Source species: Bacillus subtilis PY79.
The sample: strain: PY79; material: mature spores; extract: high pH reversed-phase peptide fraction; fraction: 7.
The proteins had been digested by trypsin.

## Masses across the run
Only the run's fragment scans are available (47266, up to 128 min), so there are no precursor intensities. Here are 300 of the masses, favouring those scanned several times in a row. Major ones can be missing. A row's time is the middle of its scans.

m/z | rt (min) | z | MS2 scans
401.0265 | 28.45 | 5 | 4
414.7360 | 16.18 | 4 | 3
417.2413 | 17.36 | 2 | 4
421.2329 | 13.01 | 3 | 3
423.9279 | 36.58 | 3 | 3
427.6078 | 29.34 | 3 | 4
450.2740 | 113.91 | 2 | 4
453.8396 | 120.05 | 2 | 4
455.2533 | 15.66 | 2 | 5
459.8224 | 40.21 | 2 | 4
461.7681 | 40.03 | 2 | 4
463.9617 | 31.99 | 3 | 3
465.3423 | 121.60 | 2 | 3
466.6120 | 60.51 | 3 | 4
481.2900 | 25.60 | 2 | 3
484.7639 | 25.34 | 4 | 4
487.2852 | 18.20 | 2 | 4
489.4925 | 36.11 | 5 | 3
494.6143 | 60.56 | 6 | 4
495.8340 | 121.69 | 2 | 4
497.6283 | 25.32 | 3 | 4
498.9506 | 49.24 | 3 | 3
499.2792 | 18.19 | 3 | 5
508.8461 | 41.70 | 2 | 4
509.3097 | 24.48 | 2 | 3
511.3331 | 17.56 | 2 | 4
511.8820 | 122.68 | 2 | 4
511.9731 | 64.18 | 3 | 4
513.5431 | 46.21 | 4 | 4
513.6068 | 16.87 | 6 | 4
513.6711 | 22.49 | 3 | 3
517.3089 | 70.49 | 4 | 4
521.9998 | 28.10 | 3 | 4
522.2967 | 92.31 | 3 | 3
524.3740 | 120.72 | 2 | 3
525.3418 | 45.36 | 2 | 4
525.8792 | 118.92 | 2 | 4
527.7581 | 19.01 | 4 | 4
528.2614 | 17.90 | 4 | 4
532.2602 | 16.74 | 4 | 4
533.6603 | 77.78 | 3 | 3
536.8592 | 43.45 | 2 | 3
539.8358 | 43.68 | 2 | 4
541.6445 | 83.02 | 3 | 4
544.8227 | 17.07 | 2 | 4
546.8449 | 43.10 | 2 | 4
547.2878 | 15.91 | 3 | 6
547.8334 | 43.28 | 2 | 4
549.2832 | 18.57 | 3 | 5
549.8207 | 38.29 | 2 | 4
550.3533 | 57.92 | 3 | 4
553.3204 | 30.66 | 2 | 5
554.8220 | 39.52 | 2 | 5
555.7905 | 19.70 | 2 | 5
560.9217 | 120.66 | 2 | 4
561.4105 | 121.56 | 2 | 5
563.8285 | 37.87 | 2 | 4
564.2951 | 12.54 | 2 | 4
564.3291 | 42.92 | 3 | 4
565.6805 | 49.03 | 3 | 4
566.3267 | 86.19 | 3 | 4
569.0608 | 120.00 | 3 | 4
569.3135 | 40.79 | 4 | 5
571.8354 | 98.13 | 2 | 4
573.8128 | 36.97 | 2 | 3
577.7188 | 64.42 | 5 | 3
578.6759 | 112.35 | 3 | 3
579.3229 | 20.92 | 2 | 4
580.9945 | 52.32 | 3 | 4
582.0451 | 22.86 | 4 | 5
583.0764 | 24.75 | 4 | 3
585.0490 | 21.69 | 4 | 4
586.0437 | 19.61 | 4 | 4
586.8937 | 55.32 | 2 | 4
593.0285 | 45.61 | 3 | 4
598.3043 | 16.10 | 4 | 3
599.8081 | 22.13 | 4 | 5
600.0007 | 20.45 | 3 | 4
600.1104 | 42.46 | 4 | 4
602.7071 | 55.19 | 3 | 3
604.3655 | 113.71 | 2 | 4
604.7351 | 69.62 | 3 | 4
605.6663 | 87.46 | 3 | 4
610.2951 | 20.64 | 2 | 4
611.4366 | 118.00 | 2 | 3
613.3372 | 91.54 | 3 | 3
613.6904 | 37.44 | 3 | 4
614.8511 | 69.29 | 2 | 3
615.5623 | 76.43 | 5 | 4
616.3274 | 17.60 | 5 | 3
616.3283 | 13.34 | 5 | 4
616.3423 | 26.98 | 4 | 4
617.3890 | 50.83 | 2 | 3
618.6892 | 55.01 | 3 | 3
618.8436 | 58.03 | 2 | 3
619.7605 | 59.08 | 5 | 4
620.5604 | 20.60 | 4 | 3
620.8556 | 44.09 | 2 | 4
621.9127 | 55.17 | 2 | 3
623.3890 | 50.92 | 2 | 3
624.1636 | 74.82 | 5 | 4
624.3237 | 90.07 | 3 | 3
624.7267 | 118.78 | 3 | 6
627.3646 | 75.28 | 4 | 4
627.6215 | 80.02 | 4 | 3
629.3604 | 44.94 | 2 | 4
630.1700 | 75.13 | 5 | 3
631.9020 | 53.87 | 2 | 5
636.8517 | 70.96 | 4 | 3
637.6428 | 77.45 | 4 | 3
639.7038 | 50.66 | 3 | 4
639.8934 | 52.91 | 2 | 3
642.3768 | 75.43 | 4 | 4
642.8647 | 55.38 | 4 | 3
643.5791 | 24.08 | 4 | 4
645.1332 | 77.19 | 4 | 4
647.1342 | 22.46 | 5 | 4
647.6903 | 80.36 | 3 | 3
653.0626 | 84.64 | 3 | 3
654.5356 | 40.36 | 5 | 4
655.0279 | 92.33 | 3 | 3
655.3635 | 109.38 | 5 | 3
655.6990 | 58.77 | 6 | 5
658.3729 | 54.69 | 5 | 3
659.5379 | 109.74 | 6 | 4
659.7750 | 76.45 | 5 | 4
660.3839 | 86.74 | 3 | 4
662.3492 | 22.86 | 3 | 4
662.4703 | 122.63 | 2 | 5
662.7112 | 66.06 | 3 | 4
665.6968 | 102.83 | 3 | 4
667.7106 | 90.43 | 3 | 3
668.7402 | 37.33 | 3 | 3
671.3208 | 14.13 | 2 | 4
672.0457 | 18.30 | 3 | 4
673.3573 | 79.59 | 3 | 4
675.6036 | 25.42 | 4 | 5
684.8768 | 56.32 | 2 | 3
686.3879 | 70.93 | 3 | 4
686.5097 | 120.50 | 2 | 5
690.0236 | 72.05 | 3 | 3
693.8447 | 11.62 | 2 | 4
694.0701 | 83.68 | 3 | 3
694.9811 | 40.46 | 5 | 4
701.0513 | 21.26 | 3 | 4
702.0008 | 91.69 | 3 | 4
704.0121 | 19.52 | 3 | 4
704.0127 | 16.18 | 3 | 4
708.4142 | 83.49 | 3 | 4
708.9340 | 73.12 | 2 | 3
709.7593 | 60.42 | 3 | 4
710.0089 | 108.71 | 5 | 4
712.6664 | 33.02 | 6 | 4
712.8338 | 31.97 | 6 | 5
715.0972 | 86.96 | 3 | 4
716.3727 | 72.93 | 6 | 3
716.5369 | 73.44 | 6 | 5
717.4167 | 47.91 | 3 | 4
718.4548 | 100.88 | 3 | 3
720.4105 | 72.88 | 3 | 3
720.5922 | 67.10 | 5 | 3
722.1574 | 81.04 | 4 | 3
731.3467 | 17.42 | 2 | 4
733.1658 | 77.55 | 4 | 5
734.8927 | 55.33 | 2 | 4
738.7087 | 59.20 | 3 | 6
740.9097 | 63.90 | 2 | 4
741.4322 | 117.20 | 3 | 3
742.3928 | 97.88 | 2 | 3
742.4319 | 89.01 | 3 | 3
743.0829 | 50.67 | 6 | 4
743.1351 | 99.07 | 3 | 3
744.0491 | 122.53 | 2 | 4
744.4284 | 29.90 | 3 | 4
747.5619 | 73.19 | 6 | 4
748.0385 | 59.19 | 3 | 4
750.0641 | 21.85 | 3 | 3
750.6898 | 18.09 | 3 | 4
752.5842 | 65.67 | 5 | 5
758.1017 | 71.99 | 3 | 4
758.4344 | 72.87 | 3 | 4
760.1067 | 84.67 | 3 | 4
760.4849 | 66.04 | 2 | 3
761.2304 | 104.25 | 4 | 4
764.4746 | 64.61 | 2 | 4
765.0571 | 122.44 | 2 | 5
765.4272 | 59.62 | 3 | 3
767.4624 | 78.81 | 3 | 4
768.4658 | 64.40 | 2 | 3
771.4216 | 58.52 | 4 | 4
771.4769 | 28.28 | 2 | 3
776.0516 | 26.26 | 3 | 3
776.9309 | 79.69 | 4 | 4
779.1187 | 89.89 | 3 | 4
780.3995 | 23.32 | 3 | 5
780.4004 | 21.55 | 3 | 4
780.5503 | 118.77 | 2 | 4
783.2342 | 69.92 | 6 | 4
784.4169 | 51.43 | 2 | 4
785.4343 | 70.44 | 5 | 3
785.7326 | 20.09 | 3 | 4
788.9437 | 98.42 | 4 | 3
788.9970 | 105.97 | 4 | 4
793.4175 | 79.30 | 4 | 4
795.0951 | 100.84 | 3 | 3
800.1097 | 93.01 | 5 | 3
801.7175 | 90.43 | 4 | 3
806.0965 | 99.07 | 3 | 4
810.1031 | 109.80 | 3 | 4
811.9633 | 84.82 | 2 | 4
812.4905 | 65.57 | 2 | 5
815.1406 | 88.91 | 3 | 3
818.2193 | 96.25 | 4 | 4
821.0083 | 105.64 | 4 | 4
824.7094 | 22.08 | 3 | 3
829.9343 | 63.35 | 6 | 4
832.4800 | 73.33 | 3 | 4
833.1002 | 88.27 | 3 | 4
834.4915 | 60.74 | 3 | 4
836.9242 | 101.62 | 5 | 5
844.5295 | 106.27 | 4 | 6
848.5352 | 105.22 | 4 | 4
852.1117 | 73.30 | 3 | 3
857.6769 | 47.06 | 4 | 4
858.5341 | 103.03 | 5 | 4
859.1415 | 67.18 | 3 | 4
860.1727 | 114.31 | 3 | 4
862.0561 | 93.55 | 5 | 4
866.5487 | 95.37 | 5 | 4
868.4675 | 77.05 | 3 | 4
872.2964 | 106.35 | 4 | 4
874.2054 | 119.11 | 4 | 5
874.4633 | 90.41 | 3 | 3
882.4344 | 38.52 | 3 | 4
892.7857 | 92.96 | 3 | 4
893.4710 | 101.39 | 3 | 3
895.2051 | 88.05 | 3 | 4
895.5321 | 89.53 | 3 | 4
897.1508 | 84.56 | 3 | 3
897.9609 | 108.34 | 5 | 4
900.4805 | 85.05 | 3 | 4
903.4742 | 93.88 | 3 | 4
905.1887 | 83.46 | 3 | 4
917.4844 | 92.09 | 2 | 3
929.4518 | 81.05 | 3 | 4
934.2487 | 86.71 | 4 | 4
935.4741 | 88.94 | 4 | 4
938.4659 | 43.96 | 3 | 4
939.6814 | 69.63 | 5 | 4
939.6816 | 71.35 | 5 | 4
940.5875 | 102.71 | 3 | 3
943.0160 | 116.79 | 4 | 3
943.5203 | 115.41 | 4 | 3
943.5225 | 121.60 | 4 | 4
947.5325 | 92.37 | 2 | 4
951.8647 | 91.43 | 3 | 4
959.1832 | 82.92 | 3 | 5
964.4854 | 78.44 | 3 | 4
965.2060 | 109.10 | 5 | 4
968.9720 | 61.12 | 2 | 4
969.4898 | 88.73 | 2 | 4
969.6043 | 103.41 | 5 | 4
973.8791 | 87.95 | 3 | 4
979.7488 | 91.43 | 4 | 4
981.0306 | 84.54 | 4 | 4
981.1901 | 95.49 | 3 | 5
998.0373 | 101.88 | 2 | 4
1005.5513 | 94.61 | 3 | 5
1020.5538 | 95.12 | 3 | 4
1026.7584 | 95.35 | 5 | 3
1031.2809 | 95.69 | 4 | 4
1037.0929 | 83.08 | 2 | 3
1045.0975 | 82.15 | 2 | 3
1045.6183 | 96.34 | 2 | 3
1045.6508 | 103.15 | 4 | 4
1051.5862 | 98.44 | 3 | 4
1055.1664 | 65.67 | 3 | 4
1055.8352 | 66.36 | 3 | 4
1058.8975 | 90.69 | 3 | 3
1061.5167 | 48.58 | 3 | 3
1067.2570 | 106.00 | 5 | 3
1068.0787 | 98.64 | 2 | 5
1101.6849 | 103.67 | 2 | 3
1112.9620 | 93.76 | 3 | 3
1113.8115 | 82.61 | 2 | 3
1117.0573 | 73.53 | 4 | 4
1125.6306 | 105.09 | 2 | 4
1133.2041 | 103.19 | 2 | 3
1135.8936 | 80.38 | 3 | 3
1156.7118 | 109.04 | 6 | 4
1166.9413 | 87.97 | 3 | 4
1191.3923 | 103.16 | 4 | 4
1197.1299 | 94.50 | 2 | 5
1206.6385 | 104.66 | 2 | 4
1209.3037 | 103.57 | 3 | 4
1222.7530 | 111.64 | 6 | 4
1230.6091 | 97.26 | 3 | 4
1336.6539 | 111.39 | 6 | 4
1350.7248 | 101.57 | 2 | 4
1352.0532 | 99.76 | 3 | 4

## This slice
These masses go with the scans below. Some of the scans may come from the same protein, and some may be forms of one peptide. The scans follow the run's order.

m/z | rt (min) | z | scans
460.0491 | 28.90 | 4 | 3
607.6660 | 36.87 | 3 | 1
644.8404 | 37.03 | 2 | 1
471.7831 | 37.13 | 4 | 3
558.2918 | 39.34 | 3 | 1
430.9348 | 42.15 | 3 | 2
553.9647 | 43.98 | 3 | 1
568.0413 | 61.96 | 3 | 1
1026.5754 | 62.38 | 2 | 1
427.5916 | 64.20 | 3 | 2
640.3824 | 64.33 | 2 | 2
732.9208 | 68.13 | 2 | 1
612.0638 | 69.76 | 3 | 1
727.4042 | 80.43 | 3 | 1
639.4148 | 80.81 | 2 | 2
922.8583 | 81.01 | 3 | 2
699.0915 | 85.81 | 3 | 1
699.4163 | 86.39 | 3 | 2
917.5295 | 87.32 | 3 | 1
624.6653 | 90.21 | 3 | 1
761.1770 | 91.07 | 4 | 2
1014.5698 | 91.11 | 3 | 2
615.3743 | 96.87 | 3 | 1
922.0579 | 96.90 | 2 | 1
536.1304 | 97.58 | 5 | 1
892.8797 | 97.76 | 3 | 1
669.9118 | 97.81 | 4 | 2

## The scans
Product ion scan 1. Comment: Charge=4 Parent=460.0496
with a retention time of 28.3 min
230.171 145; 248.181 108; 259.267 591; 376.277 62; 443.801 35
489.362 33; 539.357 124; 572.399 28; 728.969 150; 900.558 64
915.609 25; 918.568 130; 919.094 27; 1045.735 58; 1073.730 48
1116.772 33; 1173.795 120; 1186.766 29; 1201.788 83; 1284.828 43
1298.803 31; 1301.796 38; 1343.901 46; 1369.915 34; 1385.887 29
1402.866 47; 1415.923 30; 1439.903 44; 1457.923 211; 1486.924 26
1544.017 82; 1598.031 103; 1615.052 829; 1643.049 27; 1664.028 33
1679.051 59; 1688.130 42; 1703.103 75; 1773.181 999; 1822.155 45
Fragment assignments: 376.277 -> y1; 489.362 -> y2; 1073.730 -> b3; 1201.788 -> b4; 572.399 -> y3-CH4SO; 1284.828 -> b5-CH4SO; 1045.735 -> a3; 1173.795 -> a4; 919.094 -> precursor 2+; 230.171 -> intact tag
Suggested sequence: [TMT6plex]-K[TMT6plex]K[TMT6plex]EQM[Oxidation]LK[TMT6plex]
Posterior probability: 75%
Other possibilities: none in contention

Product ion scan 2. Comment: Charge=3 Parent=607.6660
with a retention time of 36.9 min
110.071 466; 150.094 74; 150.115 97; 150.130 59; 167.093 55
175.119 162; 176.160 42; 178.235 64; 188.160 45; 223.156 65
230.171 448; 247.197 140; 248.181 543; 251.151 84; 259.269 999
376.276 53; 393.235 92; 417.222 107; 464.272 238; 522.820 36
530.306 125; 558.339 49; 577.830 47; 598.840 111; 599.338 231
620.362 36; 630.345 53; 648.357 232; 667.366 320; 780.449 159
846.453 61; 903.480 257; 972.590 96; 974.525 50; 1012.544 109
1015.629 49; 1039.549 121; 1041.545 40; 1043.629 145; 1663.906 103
Fragment assignments: 175.119 -> y1; 417.222 -> y4; 530.306 -> y5; 667.366 -> y6; 780.449 -> y7; 974.525 -> y9; 393.235 -> b1; 464.272 -> b2; 648.357 -> b4; 846.453 -> b6; 903.480 -> b7; 620.362 -> a4; 110.071 -> imm(H); 230.171 -> intact tag
Suggested sequence: [TMT6plex]-YAPSPTGHLHIGNAR via the M+1 peak
Posterior probability: 99%
Other possibilities: none in contention

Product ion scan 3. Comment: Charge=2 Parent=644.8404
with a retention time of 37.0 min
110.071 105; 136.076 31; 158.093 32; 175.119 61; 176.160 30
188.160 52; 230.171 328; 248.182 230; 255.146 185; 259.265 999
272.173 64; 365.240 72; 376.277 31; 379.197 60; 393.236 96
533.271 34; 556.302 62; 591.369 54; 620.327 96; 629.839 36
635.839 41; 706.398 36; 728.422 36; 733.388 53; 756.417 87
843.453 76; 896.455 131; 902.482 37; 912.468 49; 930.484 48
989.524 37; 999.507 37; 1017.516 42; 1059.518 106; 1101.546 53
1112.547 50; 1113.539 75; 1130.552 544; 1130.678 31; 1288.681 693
Fragment assignments: 175.119 -> y1; 272.173 -> y2; 533.271 -> y5; 733.388 -> y7; 896.455 -> y8; 393.236 -> b1; 556.302 -> b2; 756.417 -> b4; 843.453 -> b5; 930.484 -> b6; 1017.516 -> b7; 158.093 -> y1-NH3; 255.146 -> y2-NH3; 912.468 -> b6-H2O; 999.507 -> b7-H2O; 365.240 -> a1; 728.422 -> a4; 902.482 -> a6; 989.524 -> a7; 635.839 -> precursor-H2O 2+; 1288.681 -> precursor; 136.076 -> imm(Y); 230.171 -> intact tag
Suggested sequence: [TMT6plex]-YYSISSSPR
Posterior probability: 99%
Other possibilities: none in contention

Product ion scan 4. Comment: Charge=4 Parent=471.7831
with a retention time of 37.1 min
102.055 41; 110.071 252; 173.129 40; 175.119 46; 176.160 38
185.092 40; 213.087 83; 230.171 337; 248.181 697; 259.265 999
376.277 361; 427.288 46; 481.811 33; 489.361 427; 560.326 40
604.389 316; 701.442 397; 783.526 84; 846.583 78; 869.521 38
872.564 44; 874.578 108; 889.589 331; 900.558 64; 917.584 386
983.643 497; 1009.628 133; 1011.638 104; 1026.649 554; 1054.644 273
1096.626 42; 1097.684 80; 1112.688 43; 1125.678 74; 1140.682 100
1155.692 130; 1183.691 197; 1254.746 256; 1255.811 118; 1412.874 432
Fragment assignments: 376.277 -> y1; 489.361 -> y2; 604.389 -> y3; 701.442 -> y4; 917.584 -> b6; 1054.644 -> b7; 1183.691 -> b8; 900.558 -> b6-NH3; 889.589 -> a6; 1026.649 -> a7; 1155.692 -> a8; 102.055 -> imm(E); 110.071 -> imm(H); 230.171 -> intact tag
Suggested sequence: [TMT6plex]-IVPIQHHEPDLK[TMT6plex]
Posterior probability: 45%
Other possibilities: [TMT6plex]-IVPIQHHEDPLK[TMT6plex] (30%)
The order of two neighbouring residues is in doubt.

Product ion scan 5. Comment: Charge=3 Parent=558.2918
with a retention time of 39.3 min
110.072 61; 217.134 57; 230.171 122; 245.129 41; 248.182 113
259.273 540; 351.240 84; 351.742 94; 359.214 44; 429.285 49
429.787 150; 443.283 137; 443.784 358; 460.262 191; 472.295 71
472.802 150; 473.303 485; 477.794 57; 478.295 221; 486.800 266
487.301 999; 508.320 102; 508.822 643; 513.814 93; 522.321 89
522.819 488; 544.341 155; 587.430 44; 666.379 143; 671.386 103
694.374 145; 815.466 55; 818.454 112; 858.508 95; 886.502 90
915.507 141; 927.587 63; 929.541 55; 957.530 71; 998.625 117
Fragment assignments: 359.214 -> b1; 460.262 -> b2; 694.374 -> b4; 671.386 -> y6-CH4SO; 818.454 -> y7-CH4SO; 915.507 -> y8-CH4SO; 666.379 -> a4; 110.072 -> imm(H); 230.171 -> intact tag
Suggested sequence: [TMT6plex]-ETPHPFINSM[Oxidation]VR
Posterior probability: 90%
Other possibilities: none in contention

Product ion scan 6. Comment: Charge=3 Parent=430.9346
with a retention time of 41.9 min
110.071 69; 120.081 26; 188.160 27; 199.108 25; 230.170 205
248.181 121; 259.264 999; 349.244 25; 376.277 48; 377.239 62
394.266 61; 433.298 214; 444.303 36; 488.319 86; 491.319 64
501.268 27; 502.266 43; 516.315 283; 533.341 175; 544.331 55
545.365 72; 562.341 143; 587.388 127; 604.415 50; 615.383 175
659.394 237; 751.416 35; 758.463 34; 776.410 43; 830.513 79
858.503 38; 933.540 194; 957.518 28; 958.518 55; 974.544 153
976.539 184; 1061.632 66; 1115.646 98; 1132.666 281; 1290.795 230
Fragment assignments: 376.277 -> y1; 433.298 -> y2; 562.341 -> y3; 659.394 -> y4; 758.463 -> y5; 377.239 -> b1; 533.341 -> b2; 858.503 -> b5; 544.331 -> y3-H2O; 516.315 -> b2-NH3; 615.383 -> b3-NH3; 349.244 -> a1; 604.415 -> a3; 830.513 -> a5; 1290.795 -> precursor; 120.081 -> imm(F); 230.170 -> intact tag
Suggested sequence: [TMT6plex]-FRVPEGK[TMT6plex]
Posterior probability: 99%
Other possibilities: none in contention

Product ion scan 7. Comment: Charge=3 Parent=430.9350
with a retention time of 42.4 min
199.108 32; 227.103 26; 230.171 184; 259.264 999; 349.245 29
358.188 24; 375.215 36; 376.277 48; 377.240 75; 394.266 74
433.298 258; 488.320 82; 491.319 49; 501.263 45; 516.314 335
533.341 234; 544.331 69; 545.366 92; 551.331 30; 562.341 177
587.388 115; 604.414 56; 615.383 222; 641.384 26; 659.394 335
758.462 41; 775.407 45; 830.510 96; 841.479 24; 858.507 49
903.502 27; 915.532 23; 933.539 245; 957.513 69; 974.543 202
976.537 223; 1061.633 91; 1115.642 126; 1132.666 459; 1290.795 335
The same precursor as scan 6. The peaks in common include scan 6's b1, b2, b5, y1, y2, y3, y4 and y5.
Fragment assignments: 376.277 -> y1; 433.298 -> y2; 562.341 -> y3; 659.394 -> y4; 758.462 -> y5; 377.240 -> b1; 533.341 -> b2; 858.507 -> b5; 915.532 -> b6; 544.331 -> y3-H2O; 641.384 -> y4-H2O; 516.314 -> b2-NH3; 615.383 -> b3-NH3; 841.479 -> b5-NH3; 349.245 -> a1; 604.414 -> a3; 830.510 -> a5; 1290.795 -> precursor; 230.171 -> intact tag
Suggested sequence: [TMT6plex]-FRVPEGK[TMT6plex]
Posterior probability: 99%
Other possibilities: none in contention

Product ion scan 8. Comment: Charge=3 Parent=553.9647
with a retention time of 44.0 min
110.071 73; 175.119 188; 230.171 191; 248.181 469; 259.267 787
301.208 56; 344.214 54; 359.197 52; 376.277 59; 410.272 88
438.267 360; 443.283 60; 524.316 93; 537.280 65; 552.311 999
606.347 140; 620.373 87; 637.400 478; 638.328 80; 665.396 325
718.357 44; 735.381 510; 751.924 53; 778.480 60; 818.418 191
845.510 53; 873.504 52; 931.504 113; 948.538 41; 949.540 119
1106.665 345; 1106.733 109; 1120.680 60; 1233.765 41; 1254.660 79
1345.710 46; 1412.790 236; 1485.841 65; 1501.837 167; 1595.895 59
Fragment assignments: 175.119 -> y1; 537.280 -> y4; 638.328 -> y5; 735.381 -> y6; 301.208 -> b1; 438.267 -> b2; 552.311 -> b3; 665.396 -> b4; 778.480 -> b5; 718.357 -> y6-NH3; 818.418 -> y7-CH4SO; 931.504 -> y8-CH4SO; 410.272 -> a2; 524.316 -> a3; 637.400 -> a4; 110.071 -> imm(H); 230.171 -> intact tag
Suggested sequence: [TMT6plex]-AHNILM[Oxidation]PTFSQR
Posterior probability: 99%
Other possibilities: none in contention

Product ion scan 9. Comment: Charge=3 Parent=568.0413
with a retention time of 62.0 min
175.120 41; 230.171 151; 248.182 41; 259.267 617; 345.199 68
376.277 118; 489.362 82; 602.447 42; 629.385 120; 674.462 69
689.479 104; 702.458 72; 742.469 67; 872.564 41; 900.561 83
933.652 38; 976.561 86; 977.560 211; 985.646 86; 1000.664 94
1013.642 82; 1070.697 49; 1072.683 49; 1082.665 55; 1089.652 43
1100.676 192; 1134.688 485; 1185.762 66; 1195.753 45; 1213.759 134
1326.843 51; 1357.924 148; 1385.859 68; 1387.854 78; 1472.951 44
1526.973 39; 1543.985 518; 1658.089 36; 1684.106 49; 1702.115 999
Fragment assignments: 376.277 -> y1; 489.362 -> y2; 602.447 -> y3; 689.479 -> y4; 1000.664 -> y7; 1357.924 -> y8; 345.199 -> b1; 702.458 -> b2; 900.561 -> b4; 1013.642 -> b5; 1100.676 -> b6; 1213.759 -> b7; 1326.843 -> b8; 1082.665 -> b6-H2O; 1195.753 -> b7-H2O; 674.462 -> a2; 872.564 -> a4; 985.646 -> a5; 1072.683 -> a6; 1185.762 -> a7; 1702.115 -> precursor; 230.171 -> intact tag
Suggested sequence: [TMT6plex]-DK[TMT6plex]PTLSLIK[TMT6plex]
Posterior probability: 99%
Other possibilities: none in contention

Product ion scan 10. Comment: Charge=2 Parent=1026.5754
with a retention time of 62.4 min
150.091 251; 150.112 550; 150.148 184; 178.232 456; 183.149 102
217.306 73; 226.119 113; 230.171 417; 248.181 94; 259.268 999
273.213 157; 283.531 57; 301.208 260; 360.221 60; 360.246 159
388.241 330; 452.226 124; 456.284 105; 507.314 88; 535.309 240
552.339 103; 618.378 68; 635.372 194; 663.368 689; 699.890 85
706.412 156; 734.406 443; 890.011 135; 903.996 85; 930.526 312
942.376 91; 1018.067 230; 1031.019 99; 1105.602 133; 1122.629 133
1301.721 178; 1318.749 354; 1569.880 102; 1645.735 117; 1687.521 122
Fragment assignments: 456.284 -> y4; 1122.629 -> y10; 1318.749 -> y12; 301.208 -> b1; 388.241 -> b2; 535.309 -> b3; 663.368 -> b4; 734.406 -> b5; 930.526 -> b7; 699.890 -> b11 2+; 1105.602 -> y10-NH3; 1301.721 -> y12-NH3; 273.213 -> a1; 360.246 -> a2; 507.314 -> a3; 635.372 -> a4; 706.412 -> a5; 1018.067 -> precursor-NH3 2+; 226.119 -> PQ internal; 230.171 -> intact tag
Suggested sequence: [TMT6plex]-ASFQAPVPQSRPTPIIN
Posterior probability: 99%
Other possibilities: none in contention

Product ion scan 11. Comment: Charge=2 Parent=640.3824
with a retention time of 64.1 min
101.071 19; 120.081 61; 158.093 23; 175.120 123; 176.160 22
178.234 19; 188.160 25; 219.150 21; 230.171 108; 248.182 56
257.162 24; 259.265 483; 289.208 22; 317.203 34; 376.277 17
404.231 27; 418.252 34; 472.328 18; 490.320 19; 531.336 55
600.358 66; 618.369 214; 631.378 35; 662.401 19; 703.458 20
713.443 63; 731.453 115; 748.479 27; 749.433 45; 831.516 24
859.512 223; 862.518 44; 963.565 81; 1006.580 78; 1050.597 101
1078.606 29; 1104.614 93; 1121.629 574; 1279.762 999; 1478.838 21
Fragment assignments: 175.120 -> y1; 662.401 -> y5; 749.433 -> y6; 862.518 -> y7; 963.565 -> y8; 317.203 -> b1; 418.252 -> b2; 531.336 -> b3; 618.369 -> b4; 731.453 -> b5; 859.512 -> b6; 1006.580 -> b7; 158.093 -> y1-NH3; 257.162 -> y2-NH3; 404.231 -> y3-NH3; 600.358 -> b4-H2O; 713.443 -> b5-H2O; 289.208 -> a1; 703.458 -> a5; 831.516 -> a6; 631.378 -> precursor-H2O 2+; 1279.762 -> precursor; 101.071 -> imm(Q); 120.081 -> imm(F); 230.171 -> intact tag
Suggested sequence: [TMT6plex]-STLSLQFVR
Posterior probability: 99%
Other possibilities: none in contention

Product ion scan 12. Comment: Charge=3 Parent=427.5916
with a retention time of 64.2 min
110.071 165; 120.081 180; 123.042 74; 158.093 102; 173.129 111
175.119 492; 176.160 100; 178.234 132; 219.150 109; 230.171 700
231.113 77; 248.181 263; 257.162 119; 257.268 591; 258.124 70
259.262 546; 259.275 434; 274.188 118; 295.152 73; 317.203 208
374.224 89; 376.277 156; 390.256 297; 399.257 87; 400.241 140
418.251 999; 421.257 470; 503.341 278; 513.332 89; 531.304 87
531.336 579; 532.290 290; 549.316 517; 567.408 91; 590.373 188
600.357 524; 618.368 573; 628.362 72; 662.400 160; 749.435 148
Fragment assignments: 175.119 -> y1; 274.188 -> y2; 421.257 -> y3; 549.316 -> y4; 662.400 -> y5; 749.435 -> y6; 317.203 -> b1; 418.251 -> b2; 531.336 -> b3; 618.368 -> b4; 158.093 -> y1-NH3; 257.162 -> y2-NH3; 531.304 -> y4-H2O; 532.290 -> y4-NH3; 400.241 -> b2-H2O; 600.357 -> b4-H2O; 390.256 -> a2; 503.341 -> a3; 590.373 -> a4; 120.081 -> imm(F); 230.171 -> intact tag
Suggested sequence: [TMT6plex]-STLSLQFVR via the M+1 peak
Posterior probability: 99%
Other possibilities: none in contention

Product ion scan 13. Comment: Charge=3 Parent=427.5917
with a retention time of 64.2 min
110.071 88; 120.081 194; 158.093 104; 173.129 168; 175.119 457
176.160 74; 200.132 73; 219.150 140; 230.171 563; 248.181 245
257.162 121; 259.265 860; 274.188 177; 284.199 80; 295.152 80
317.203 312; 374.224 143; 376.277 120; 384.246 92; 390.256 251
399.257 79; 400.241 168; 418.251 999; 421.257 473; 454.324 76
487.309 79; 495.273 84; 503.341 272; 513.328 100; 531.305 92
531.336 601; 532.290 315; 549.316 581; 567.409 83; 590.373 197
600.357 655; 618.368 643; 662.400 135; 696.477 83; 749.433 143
Fragment assignments: 175.119 -> y1; 274.188 -> y2; 421.257 -> y3; 549.316 -> y4; 662.400 -> y5; 749.433 -> y6; 317.203 -> b1; 418.251 -> b2; 531.336 -> b3; 618.368 -> b4; 158.093 -> y1-NH3; 257.162 -> y2-NH3; 531.305 -> y4-H2O; 532.290 -> y4-NH3; 400.241 -> b2-H2O; 513.328 -> b3-H2O; 600.357 -> b4-H2O; 390.256 -> a2; 503.341 -> a3; 590.373 -> a4; 120.081 -> imm(F); 230.171 -> intact tag
Suggested sequence: [TMT6plex]-STLSLQFVR via the M+1 peak
Posterior probability: 99%
Other possibilities: none in contention

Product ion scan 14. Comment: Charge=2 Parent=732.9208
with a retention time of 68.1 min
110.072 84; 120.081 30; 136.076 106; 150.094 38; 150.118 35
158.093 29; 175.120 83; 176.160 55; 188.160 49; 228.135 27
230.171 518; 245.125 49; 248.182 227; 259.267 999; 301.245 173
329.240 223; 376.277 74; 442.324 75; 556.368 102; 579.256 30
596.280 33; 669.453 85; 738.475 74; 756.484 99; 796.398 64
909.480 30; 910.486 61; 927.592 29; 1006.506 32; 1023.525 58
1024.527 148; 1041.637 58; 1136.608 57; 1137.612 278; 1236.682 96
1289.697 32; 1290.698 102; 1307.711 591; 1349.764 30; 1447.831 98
Fragment assignments: 175.120 -> y1; 596.280 -> y6; 796.398 -> y8; 909.480 -> y9; 1023.525 -> y10; 1136.608 -> y11; 329.240 -> b1; 442.324 -> b2; 556.368 -> b3; 669.453 -> b4; 756.484 -> b5; 158.093 -> y1-NH3; 245.125 -> y2-NH3; 579.256 -> y6-NH3; 1006.506 -> y10-NH3; 738.475 -> b5-H2O; 301.245 -> a1; 228.135 -> LGG internal; 136.076 -> imm(Y); 230.171 -> intact tag
Suggested sequence: [TMT6plex]-VINLSLGGGYSR
Posterior probability: 99%
Other possibilities: none in contention

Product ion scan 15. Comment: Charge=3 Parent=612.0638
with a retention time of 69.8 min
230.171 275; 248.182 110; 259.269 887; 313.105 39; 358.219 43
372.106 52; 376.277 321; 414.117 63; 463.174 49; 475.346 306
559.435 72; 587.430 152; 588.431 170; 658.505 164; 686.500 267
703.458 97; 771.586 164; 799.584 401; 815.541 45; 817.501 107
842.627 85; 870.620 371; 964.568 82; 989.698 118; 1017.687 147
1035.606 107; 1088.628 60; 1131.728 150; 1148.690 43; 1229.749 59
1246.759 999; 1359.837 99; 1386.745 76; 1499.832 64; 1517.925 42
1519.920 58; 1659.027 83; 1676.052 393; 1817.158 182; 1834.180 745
Fragment assignments: 376.277 -> y1; 475.346 -> y2; 588.431 -> y3; 703.458 -> y4; 817.501 -> y5; 964.568 -> y6; 1035.606 -> y7; 1148.690 -> y8; 587.430 -> b1; 686.500 -> b2; 799.584 -> b3; 870.620 -> b4; 1017.687 -> b5; 1131.728 -> b6; 1246.759 -> b7; 1359.837 -> b8; 559.435 -> a1; 658.505 -> a2; 771.586 -> a3; 842.627 -> a4; 989.698 -> a5; 1834.180 -> precursor; 230.171 -> intact tag
Suggested sequence: [TMT6plex]-K[TMT6plex]VIAFNDIVK[TMT6plex]
Posterior probability: 99%
Other possibilities: none in contention

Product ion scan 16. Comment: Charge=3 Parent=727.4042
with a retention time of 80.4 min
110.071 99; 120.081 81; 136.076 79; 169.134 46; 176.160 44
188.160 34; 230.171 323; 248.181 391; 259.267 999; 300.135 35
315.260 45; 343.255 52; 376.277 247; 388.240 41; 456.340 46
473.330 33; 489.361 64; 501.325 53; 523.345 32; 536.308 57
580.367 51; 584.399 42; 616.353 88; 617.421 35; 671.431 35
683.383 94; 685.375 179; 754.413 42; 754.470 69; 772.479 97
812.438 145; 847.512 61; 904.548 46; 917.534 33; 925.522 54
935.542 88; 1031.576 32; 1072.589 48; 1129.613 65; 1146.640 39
Fragment assignments: -
Suggested sequence: no reliable match

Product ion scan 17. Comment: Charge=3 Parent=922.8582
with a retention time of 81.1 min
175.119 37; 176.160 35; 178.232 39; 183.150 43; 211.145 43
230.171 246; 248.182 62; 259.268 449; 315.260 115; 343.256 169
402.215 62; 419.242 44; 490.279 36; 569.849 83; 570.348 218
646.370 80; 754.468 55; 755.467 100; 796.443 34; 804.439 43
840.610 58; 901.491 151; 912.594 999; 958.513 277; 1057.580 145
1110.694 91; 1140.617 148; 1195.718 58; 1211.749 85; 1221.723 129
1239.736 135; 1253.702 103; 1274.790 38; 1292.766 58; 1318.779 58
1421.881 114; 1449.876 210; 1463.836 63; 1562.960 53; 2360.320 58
Fragment assignments: 175.119 -> y1; 419.242 -> y3; 490.279 -> y4; 646.370 -> y6; 804.439 -> y8; 901.491 -> y9; 958.513 -> y10; 1057.580 -> y11; 343.256 -> b1; 912.594 -> b4; 569.849 -> b6 2+; 1239.736 -> b7; 1449.876 -> b9; 1562.960 -> b10; 402.215 -> y3-NH3; 1140.617 -> y12-CH4SO; 1253.702 -> y13-CH4SO; 1463.836 -> y15-CH4SO; 2360.320 -> y21-CH4SO; 1221.723 -> b7-H2O; 1318.779 -> b8-H2O; 315.260 -> a1; 1211.749 -> a7; 1421.881 -> a9; 183.150 -> PI-CO internal; 211.145 -> PI internal; 570.348 -> PK[TMT6plex]D internal; 796.443 -> PK[TMT6plex]DPE internal; 230.171 -> intact tag
Suggested sequence: [TMT6plex]-LPK[TMT6plex]DPETPIIM[Oxidation]VGPGTGVAPFR
Posterior probability: 99%
Other possibilities: none in contention

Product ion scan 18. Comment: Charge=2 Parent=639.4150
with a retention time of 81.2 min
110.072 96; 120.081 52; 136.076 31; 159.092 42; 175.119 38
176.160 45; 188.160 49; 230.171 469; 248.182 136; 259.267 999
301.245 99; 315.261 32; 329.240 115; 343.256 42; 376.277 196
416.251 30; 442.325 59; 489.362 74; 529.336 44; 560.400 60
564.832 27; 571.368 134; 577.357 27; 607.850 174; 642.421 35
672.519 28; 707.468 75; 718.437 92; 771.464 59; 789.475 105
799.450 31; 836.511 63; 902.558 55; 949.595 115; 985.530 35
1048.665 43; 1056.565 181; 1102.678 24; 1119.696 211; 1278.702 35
Fragment assignments: 376.277 -> y1; 489.362 -> y2; 560.400 -> y3; 707.468 -> y4; 836.511 -> y5; 949.595 -> y6; 329.240 -> b1; 442.325 -> b2; 571.368 -> b3; 718.437 -> b4; 789.475 -> b5; 902.558 -> b6; 771.464 -> b5-H2O; 301.245 -> a1; 120.081 -> imm(F); 230.171 -> intact tag
Suggested sequence: [TMT6plex]-VLEFALK[TMT6plex]
Posterior probability: 99%
Other possibilities: none in contention

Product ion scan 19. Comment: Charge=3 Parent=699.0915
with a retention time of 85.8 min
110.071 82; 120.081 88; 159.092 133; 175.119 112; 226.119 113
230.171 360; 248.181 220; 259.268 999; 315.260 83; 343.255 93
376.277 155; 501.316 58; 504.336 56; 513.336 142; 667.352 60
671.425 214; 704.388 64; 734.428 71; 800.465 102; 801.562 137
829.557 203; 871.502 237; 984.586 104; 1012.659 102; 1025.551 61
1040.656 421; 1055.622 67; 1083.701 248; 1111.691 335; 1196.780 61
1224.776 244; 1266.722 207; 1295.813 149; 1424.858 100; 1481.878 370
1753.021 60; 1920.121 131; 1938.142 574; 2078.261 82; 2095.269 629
Fragment assignments: 175.119 -> y1; 501.316 -> y5; 671.425 -> y7; 800.465 -> y8; 871.502 -> y9; 984.586 -> y10; 1055.622 -> y11; 1266.722 -> y13; 1753.021 -> y15; 343.255 -> b1; 829.557 -> b3; 1040.656 -> b5; 1111.691 -> b6; 1224.776 -> b7; 1295.813 -> b8; 1424.858 -> b9; 1481.878 -> b10; 315.260 -> a1; 801.562 -> a3; 1012.659 -> a5; 1083.701 -> a6; 1196.780 -> a7; 2095.269 -> precursor; 230.171 -> intact tag
Suggested sequence: [TMT6plex]-IK[TMT6plex]EPNALAEGIAAALR
Posterior probability: 99%
Other possibilities: none in contention

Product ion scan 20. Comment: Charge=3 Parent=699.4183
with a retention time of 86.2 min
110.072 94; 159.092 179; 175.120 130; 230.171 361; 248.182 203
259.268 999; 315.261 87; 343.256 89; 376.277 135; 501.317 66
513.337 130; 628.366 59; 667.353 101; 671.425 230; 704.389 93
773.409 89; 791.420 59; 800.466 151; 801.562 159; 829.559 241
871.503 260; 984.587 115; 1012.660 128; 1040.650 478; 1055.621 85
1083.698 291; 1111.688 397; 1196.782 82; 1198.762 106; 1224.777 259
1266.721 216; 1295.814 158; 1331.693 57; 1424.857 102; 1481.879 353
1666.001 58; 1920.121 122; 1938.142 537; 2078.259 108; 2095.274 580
Fragment assignments: 175.120 -> y1; 501.317 -> y5; 671.425 -> y7; 800.466 -> y8; 871.503 -> y9; 984.587 -> y10; 1055.621 -> y11; 1266.721 -> y13; 343.256 -> b1; 829.559 -> b3; 1040.650 -> b5; 1111.688 -> b6; 1224.777 -> b7; 1295.814 -> b8; 1424.857 -> b9; 1481.879 -> b10; 1666.001 -> b12; 315.261 -> a1; 801.562 -> a3; 1012.660 -> a5; 1083.698 -> a6; 1196.782 -> a7; 2095.274 -> precursor; 230.171 -> intact tag
Suggested sequence: [TMT6plex]-IK[TMT6plex]EPNALAEGIAAALR via the M+1 peak
Posterior probability: 90%
Other possibilities: none in contention

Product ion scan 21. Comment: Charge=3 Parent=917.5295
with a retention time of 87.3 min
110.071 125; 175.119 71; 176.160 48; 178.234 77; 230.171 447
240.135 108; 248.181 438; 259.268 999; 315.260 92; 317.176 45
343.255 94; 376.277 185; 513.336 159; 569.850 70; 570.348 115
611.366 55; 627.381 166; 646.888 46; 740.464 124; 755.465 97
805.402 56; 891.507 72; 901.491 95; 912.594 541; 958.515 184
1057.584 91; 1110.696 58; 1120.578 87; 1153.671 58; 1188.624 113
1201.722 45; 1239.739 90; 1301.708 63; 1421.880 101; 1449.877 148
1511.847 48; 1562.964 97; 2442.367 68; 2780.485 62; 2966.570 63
Against scan 17, this peptide measures about 15.99 Da lighter. Recurring here: scan 17's b6 2+, b7, b9, b10, y1, y9, y10 and y11.
Fragment assignments: 175.119 -> y1; 901.491 -> y9; 958.515 -> y10; 1057.584 -> y11; 1188.624 -> y12; 1301.708 -> y13; 1511.847 -> y15; 343.255 -> b1; 912.594 -> b4; 569.850 -> b6 2+; 1239.739 -> b7; 1449.877 -> b9; 1562.964 -> b10; 611.366 -> b7-H2O 2+; 315.260 -> a1; 1421.880 -> a9; 570.348 -> PK[TMT6plex]D internal; 230.171 -> intact tag
Suggested sequence: [TMT6plex]-LPK[TMT6plex]DPETPIIMVGPGTGVAPFR
Posterior probability: 90%
Other possibilities: none in contention

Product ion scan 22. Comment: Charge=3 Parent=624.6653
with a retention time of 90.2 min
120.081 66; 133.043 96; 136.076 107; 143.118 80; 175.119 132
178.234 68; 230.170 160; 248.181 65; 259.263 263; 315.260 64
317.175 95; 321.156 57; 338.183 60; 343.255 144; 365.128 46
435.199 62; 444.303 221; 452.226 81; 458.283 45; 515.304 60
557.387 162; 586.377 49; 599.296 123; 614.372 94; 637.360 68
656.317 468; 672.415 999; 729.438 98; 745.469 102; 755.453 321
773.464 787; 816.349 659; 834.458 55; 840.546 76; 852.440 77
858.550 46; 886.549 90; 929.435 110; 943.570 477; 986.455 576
Fragment assignments: 175.119 -> y1; 338.183 -> y2; 452.226 -> y3; 599.296 -> y4; 656.317 -> y5; 816.349 -> y6; 929.435 -> y7; 986.455 -> y8; 343.255 -> b1; 444.303 -> b2; 557.387 -> b3; 672.415 -> b4; 773.464 -> b5; 886.549 -> b6; 943.570 -> b7; 321.156 -> y2-NH3; 435.199 -> y3-NH3; 755.453 -> b5-H2O; 315.260 -> a1; 745.469 -> a5; 858.550 -> a6; 365.128 -> C[Carbamidomethyl]GF internal; 120.081 -> imm(F); 133.043 -> imm(C(cam)); 136.076 -> imm(Y); 230.170 -> intact tag
Suggested sequence: [TMT6plex]-LTLDTIGLC[Carbamidomethyl]GFNYR
Posterior probability: 99%
Other possibilities: none in contention

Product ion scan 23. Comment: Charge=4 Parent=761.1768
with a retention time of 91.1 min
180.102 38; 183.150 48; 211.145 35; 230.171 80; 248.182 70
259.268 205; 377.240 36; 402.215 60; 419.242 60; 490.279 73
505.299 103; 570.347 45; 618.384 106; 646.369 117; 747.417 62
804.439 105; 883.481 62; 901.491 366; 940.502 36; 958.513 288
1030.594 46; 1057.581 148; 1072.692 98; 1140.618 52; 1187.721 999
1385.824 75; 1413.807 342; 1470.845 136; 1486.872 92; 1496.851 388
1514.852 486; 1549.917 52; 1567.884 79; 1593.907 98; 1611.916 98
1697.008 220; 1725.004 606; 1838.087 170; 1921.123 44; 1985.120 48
Compared with scan 17, this peptide measures about 275.13 Da heavier. Recurring here: scan 17's y3, y4, y6, y8, y9, y10 and y11. Shifted by that mass: scan 17's b1 to 618.384 (b3 here), b4 to 1187.721 (b6 here), b7 to 1514.852 (b9 here), b9 to 1725.004 (b11 here), b10 to 1838.087 (b12 here).
Fragment assignments: 419.242 -> y3; 490.279 -> y4; 646.369 -> y6; 747.417 -> y7; 804.439 -> y8; 901.491 -> y9; 958.513 -> y10; 1057.581 -> y11; 377.240 -> b1; 505.299 -> b2; 618.384 -> b3; 1072.692 -> b5; 1187.721 -> b6; 1413.807 -> b8; 1514.852 -> b9; 1611.916 -> b10; 1725.004 -> b11; 1838.087 -> b12; 1985.120 -> b13; 402.215 -> y3-NH3; 883.481 -> y9-H2O; 940.502 -> y10-H2O; 1140.618 -> y12-CH4SO; 1496.851 -> b9-H2O; 1593.907 -> b10-H2O; 1921.123 -> b13-CH4SO; 1385.824 -> a8; 1486.872 -> a9; 1697.008 -> a11; 183.150 -> LP-CO internal; 211.145 -> LP internal; 570.347 -> PK[TMT6plex]D internal; 230.171 -> intact tag
Suggested sequence: [TMT6plex]-FQLPK[TMT6plex]DPETPIIM[Oxidation]VGPGTGVAPFR
Posterior probability: 99%
Other possibilities: none in contention

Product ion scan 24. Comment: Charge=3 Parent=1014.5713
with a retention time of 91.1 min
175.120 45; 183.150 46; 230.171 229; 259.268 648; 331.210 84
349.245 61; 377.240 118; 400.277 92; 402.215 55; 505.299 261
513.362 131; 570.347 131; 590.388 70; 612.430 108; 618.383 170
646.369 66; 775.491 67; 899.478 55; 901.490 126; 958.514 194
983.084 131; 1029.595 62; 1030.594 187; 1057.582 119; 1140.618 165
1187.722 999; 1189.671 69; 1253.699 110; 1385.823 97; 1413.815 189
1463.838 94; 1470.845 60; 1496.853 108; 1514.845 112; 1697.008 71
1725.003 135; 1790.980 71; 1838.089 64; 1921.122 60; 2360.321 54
Same neutral mass as scan 23, in a different charge state and at about the same time. The peaks in common include that scan's b6, b8, b11, b12, y6, y9, y10 and y11.
Fragment assignments: 175.120 -> y1; 646.369 -> y6; 901.490 -> y9; 958.514 -> y10; 1057.582 -> y11; 377.240 -> b1; 505.299 -> b2; 618.383 -> b3; 1187.722 -> b6; 1413.815 -> b8; 1725.003 -> b11; 1838.089 -> b12; 402.215 -> y3-NH3; 1140.618 -> y12-CH4SO; 1253.699 -> y13-CH4SO; 1463.838 -> y15-CH4SO; 1790.980 -> y18-CH4SO; 2360.321 -> y21-CH4SO; 1496.853 -> b9-H2O; 1921.122 -> b13-CH4SO; 1189.671 -> b18-H2O 2+; 349.245 -> a1; 590.388 -> a3; 1385.823 -> a8; 1697.008 -> a11; 570.347 -> PK[TMT6plex]D internal; 230.171 -> intact tag
Suggested sequence: [TMT6plex]-FQLPK[TMT6plex]DPETPIIM[Oxidation]VGPGTGVAPFR
Posterior probability: 99%
Other possibilities: none in contention

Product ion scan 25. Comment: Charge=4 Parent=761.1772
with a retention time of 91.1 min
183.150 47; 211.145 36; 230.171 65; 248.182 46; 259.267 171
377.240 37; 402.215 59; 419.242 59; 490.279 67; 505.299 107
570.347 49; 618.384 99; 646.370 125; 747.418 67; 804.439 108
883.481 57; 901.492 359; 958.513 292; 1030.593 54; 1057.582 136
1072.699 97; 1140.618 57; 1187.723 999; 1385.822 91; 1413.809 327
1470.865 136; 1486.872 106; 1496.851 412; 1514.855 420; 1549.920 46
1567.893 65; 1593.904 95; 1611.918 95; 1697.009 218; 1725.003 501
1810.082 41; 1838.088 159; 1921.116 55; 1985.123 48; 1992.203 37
Same precursor as scan 23 and at about the same time. The peaks in common include that scan's y3, y4, y6, y7, y8, y9, y10 and y11.
Fragment assignments: 419.242 -> y3; 490.279 -> y4; 646.370 -> y6; 747.418 -> y7; 804.439 -> y8; 901.492 -> y9; 958.513 -> y10; 1057.582 -> y11; 377.240 -> b1; 505.299 -> b2; 618.384 -> b3; 1072.699 -> b5; 1187.723 -> b6; 1413.809 -> b8; 1514.855 -> b9; 1611.918 -> b10; 1725.003 -> b11; 1838.088 -> b12; 1985.123 -> b13; 402.215 -> y3-NH3; 883.481 -> y9-H2O; 1140.618 -> y12-CH4SO; 1496.851 -> b9-H2O; 1593.904 -> b10-H2O; 1921.116 -> b13-CH4SO; 1385.822 -> a8; 1486.872 -> a9; 1697.009 -> a11; 183.150 -> LP-CO internal; 211.145 -> LP internal; 570.347 -> PK[TMT6plex]D internal; 230.171 -> intact tag
Suggested sequence: [TMT6plex]-FQLPK[TMT6plex]DPETPIIM[Oxidation]VGPGTGVAPFR
Posterior probability: 99%
Other possibilities: none in contention

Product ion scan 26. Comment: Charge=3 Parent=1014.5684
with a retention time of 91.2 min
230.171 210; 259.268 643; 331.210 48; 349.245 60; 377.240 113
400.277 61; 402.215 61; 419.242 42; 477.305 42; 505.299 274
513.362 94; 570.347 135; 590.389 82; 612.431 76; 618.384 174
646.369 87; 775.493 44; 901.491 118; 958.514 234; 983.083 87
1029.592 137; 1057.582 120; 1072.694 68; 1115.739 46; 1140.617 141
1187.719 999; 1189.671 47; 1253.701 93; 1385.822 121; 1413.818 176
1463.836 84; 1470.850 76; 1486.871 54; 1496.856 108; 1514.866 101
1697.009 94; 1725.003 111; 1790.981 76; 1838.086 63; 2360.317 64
Same neutral mass as scan 25, in a different charge state and at about the same time. Recurring here: scan 25's b9, b11, b12, y3, y6, y9, y10 and y11.
Fragment assignments: 419.242 -> y3; 646.369 -> y6; 901.491 -> y9; 958.514 -> y10; 1057.582 -> y11; 377.240 -> b1; 505.299 -> b2; 618.384 -> b3; 1072.694 -> b5; 1187.719 -> b6; 1413.818 -> b8; 1514.866 -> b9; 1725.003 -> b11; 1838.086 -> b12; 402.215 -> y3-NH3; 1140.617 -> y12-CH4SO; 1253.701 -> y13-CH4SO; 1463.836 -> y15-CH4SO; 1790.981 -> y18-CH4SO; 2360.317 -> y21-CH4SO; 1496.856 -> b9-H2O; 1189.671 -> b18-H2O 2+; 349.245 -> a1; 477.305 -> a2; 590.389 -> a3; 1385.822 -> a8; 1486.871 -> a9; 1697.009 -> a11; 570.347 -> PK[TMT6plex]D internal; 230.171 -> intact tag
Suggested sequence: [TMT6plex]-FQLPK[TMT6plex]DPETPIIM[Oxidation]VGPGTGVAPFR
Posterior probability: 99%
Other possibilities: none in contention

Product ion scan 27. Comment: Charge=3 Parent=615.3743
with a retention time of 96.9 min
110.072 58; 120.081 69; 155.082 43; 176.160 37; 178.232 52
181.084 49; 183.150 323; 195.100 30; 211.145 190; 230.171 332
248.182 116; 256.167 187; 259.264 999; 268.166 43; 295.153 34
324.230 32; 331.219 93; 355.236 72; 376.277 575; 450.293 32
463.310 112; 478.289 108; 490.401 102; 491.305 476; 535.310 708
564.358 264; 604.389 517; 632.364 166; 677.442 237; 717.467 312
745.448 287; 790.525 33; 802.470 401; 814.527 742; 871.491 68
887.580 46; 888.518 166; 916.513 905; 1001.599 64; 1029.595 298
Fragment assignments: 376.277 -> y1; 491.305 -> y2; 604.389 -> y3; 717.467 -> y4; 814.527 -> y5; 331.219 -> b1; 478.289 -> b2; 535.310 -> b3; 632.364 -> b4; 745.448 -> b5; 802.470 -> b6; 916.513 -> b7; 1029.595 -> b8; 450.293 -> a2; 888.518 -> a7; 1001.599 -> a8; 155.082 -> GP internal; 183.150 -> PL-CO internal; 211.145 -> PL internal; 268.166 -> GPL internal; 324.230 -> LPL internal; 120.081 -> imm(F); 230.171 -> intact tag
Suggested sequence: [TMT6plex]-TFGPLGNLPLIDK[TMT6plex] via the M+1 peak
Posterior probability: 99%
Other possibilities: none in contention

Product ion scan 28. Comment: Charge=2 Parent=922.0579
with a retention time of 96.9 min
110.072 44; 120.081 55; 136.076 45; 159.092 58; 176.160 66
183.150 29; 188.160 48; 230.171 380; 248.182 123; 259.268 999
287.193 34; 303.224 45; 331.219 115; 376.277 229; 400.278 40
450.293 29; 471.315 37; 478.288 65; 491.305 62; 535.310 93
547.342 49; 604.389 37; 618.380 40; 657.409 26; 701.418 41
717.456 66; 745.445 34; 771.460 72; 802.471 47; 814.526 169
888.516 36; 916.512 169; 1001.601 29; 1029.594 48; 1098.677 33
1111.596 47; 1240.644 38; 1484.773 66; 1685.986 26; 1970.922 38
Fragment assignments: 376.277 -> y1; 491.305 -> y2; 604.389 -> y3; 814.526 -> y5; 1098.677 -> y8; 331.219 -> b1; 478.288 -> b2; 535.310 -> b3; 745.445 -> b5; 802.471 -> b6; 916.512 -> b7; 1029.594 -> b8; 303.224 -> a1; 450.293 -> a2; 717.456 -> a5; 888.516 -> a7; 1001.601 -> a8; 120.081 -> imm(F); 230.171 -> intact tag
Suggested sequence: [TMT6plex]-TFGPLGNLPLIDK[TMT6plex]
Posterior probability: 99%
Other possibilities: none in contention

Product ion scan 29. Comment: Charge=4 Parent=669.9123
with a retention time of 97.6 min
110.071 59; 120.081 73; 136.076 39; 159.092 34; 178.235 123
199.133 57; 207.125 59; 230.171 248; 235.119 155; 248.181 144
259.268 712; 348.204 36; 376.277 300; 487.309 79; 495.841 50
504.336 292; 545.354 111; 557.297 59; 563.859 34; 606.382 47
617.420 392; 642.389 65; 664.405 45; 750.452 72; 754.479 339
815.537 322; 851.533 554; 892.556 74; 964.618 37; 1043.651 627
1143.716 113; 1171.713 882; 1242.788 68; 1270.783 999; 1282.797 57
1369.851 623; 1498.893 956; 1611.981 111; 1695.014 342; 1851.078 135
Fragment assignments: 376.277 -> y1; 504.336 -> y2; 617.420 -> y3; 754.479 -> y4; 851.533 -> y5; 964.618 -> y6; 815.537 -> b3; 1043.651 -> b5; 1171.713 -> b6; 1270.783 -> b7; 1369.851 -> b8; 1498.893 -> b9; 1611.981 -> b10; 487.309 -> y2-NH3; 1695.014 -> b11-H2O; 1143.716 -> a6; 1242.788 -> a7; 207.125 -> PH-CO internal; 235.119 -> PH internal; 348.204 -> LPH internal; 110.071 -> imm(H); 230.171 -> intact tag
Suggested sequence: [TMT6plex]-K[TMT6plex]LDLDQVVELTLPHLQK[TMT6plex]
Posterior probability: 99%
Other possibilities: none in contention

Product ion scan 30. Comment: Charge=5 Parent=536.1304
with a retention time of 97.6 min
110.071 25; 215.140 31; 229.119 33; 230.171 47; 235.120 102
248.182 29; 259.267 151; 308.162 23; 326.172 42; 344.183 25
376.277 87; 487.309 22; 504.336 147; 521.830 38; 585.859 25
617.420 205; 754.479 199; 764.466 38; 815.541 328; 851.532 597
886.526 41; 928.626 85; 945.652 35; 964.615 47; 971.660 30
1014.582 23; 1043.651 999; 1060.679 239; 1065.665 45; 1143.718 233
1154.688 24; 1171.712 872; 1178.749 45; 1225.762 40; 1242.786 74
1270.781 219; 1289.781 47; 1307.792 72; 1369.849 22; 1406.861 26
Same neutral mass as scan 29, in a different charge state and at about the same time. Recurring here: scan 29's b7, b8, y1, y2, y3, y4, y5 and y6.
Fragment assignments: 376.277 -> y1; 504.336 -> y2; 617.420 -> y3; 754.479 -> y4; 851.532 -> y5; 964.615 -> y6; 1065.665 -> y7; 1178.749 -> y8; 1307.792 -> y9; 1406.861 -> y10; 815.541 -> b3; 928.626 -> b4; 1043.651 -> b5; 1171.712 -> b6; 1270.781 -> b7; 1369.849 -> b8; 487.309 -> y2-NH3; 1289.781 -> y9-H2O; 1154.688 -> b6-NH3; 1143.718 -> a6; 1242.786 -> a7; 215.140 -> LT internal; 229.119 -> LD internal; 235.120 -> PH internal; 326.172 -> ELT-H2O internal; 344.183 -> ELT internal; 110.071 -> imm(H); 230.171 -> intact tag
Suggested sequence: [TMT6plex]-K[TMT6plex]LDLDQVVELTLPHLQK[TMT6plex]
Posterior probability: 99%
Other possibilities: none in contention

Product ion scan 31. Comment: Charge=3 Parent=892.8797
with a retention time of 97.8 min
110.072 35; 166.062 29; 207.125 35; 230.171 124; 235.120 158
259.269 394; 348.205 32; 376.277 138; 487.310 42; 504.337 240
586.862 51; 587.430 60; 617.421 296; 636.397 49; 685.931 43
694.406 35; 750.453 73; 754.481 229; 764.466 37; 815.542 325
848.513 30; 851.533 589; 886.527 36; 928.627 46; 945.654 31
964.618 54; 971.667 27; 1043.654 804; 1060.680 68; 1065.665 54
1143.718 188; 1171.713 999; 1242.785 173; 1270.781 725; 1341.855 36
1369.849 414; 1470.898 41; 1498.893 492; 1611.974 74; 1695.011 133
Same neutral mass as scan 30, at another charge and at about the same time. Recurring here: that scan's b8, y1, y2, y3, y4, y5, y6 and y7.
Fragment assignments: 376.277 -> y1; 504.337 -> y2; 617.421 -> y3; 754.481 -> y4; 851.533 -> y5; 964.618 -> y6; 1065.665 -> y7; 587.430 -> b1; 815.542 -> b3; 928.627 -> b4; 1043.654 -> b5; 1171.713 -> b6; 1270.781 -> b7; 1369.849 -> b8; 1498.893 -> b9; 1611.974 -> b10; 487.310 -> y2-NH3; 1695.011 -> b11-H2O; 1143.718 -> a6; 1242.785 -> a7; 1341.855 -> a8; 1470.898 -> a9; 207.125 -> PH-CO internal; 235.120 -> PH internal; 348.205 -> LPH internal; 110.072 -> imm(H); 230.171 -> intact tag
Suggested sequence: [TMT6plex]-K[TMT6plex]LDLDQVVELTLPHLQK[TMT6plex]
Posterior probability: 99%
Other possibilities: none in contention

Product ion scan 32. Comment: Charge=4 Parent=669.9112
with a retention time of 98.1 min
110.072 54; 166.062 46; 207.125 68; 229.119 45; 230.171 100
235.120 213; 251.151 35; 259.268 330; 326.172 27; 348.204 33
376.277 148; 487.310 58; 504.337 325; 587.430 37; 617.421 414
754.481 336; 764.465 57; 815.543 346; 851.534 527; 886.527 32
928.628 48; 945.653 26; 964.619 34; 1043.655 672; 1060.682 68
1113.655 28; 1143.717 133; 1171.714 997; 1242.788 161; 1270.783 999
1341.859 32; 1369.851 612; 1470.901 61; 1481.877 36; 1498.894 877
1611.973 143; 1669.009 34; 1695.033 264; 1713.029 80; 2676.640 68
Same neutral mass as scan 30, in a different charge state and at about the same time. Shared peaks include that scan's b7, b8, y1, y2, y3, y4, y5 and y6.
Fragment assignments: 376.277 -> y1; 504.337 -> y2; 617.421 -> y3; 754.481 -> y4; 851.534 -> y5; 964.619 -> y6; 587.430 -> b1; 815.543 -> b3; 928.628 -> b4; 1043.655 -> b5; 1171.714 -> b6; 1270.783 -> b7; 1369.851 -> b8; 1498.894 -> b9; 1611.973 -> b10; 1713.029 -> b11; 487.310 -> y2-NH3; 1481.877 -> b9-NH3; 1143.717 -> a6; 1242.788 -> a7; 1341.859 -> a8; 1470.901 -> a9; 2676.640 -> precursor; 207.125 -> PH-CO internal; 229.119 -> LD internal; 235.120 -> PH internal; 251.151 -> HL internal; 348.204 -> LPH internal; 110.072 -> imm(H); 230.171 -> intact tag
Suggested sequence: [TMT6plex]-K[TMT6plex]LDLDQVVELTLPHLQK[TMT6plex]
Posterior probability: 99%
Other possibilities: none in contention

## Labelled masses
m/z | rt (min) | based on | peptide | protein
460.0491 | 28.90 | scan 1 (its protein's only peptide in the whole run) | [TMT6plex]-K[TMT6plex]K[TMT6plex]EQM[Oxidation]LK[TMT6plex] (uncertain) | tnrA, if the peptide is right (rests on one peptide)
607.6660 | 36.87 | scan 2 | [TMT6plex]-YAPSPTGHLHIGNAR via the M+1 peak | gltX
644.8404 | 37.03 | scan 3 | [TMT6plex]-YYSISSSPR | cypD
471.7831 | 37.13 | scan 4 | [TMT6plex]-IVPIQHHEPDLK[TMT6plex] (only a guess) | -
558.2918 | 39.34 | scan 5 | [TMT6plex]-ETPHPFINSM[Oxidation]VR | cypD
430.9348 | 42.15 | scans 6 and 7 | [TMT6plex]-FRVPEGK[TMT6plex] | gltX
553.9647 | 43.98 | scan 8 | [TMT6plex]-AHNILM[Oxidation]PTFSQR | cypD
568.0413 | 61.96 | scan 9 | [TMT6plex]-DK[TMT6plex]PTLSLIK[TMT6plex] | cypD
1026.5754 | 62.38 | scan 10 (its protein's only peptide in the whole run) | [TMT6plex]-ASFQAPVPQSRPTPIIN | yraG (rests on one peptide)
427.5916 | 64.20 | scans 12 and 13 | [TMT6plex]-STLSLQFVR via the M+1 peak | cypD
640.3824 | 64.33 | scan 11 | [TMT6plex]-STLSLQFVR | cypD
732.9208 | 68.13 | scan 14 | [TMT6plex]-VINLSLGGGYSR | wprA
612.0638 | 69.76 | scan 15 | [TMT6plex]-K[TMT6plex]VIAFNDIVK[TMT6plex] | gltX
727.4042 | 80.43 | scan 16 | not assigned | -
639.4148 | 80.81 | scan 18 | [TMT6plex]-VLEFALK[TMT6plex] | wprA
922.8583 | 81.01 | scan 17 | [TMT6plex]-LPK[TMT6plex]DPETPIIM[Oxidation]VGPGTGVAPFR | cypD (or a close relative)
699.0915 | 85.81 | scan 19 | [TMT6plex]-IK[TMT6plex]EPNALAEGIAAALR | mtlD
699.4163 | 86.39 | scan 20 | [TMT6plex]-IK[TMT6plex]EPNALAEGIAAALR via the M+1 peak | mtlD
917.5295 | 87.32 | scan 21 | [TMT6plex]-LPK[TMT6plex]DPETPIIMVGPGTGVAPFR | cypD (or a close relative)
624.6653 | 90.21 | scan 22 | [TMT6plex]-LTLDTIGLC[Carbamidomethyl]GFNYR | cypD (or a close relative)
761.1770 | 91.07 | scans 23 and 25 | [TMT6plex]-FQLPK[TMT6plex]DPETPIIM[Oxidation]VGPGTGVAPFR | cypD
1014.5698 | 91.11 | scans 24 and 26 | [TMT6plex]-FQLPK[TMT6plex]DPETPIIM[Oxidation]VGPGTGVAPFR | cypD
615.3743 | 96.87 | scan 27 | [TMT6plex]-TFGPLGNLPLIDK[TMT6plex] via the M+1 peak | cypD
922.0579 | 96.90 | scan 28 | [TMT6plex]-TFGPLGNLPLIDK[TMT6plex] | cypD
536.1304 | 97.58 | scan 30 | [TMT6plex]-K[TMT6plex]LDLDQVVELTLPHLQK[TMT6plex] | gltX
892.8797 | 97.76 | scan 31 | [TMT6plex]-K[TMT6plex]LDLDQVVELTLPHLQK[TMT6plex] | gltX
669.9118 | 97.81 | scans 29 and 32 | [TMT6plex]-K[TMT6plex]LDLDQVVELTLPHLQK[TMT6plex] | gltX

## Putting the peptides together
- Scans 2, 6, 7, 15, 29, 30, 31 and 32: 4 peptides of Glutamate--tRNA ligase (gltX, P22250). These scans cover residues 9-23, 157-172 and 331-347 of its 483 residues.
- Scans 3, 5, 8, 9, 11, 12, 13, 17, 21, 22, 23, 24, 25, 26, 27 and 28: 9 peptides of Bifunctional cytochrome P450/NADPH--P450 reductase 1 (cypD, O08394). These scans cover residues 12-33, 101-112, 150-163, 170-181, 652-660, 841-849 and 901-924 of its 1061 residues. 2 of the peptides could also come from a close relative.
- Scans 14 and 18: 2 peptides of Cell wall-associated protease (wprA, P54423). These scans cover residues 555-573 of its 894 residues.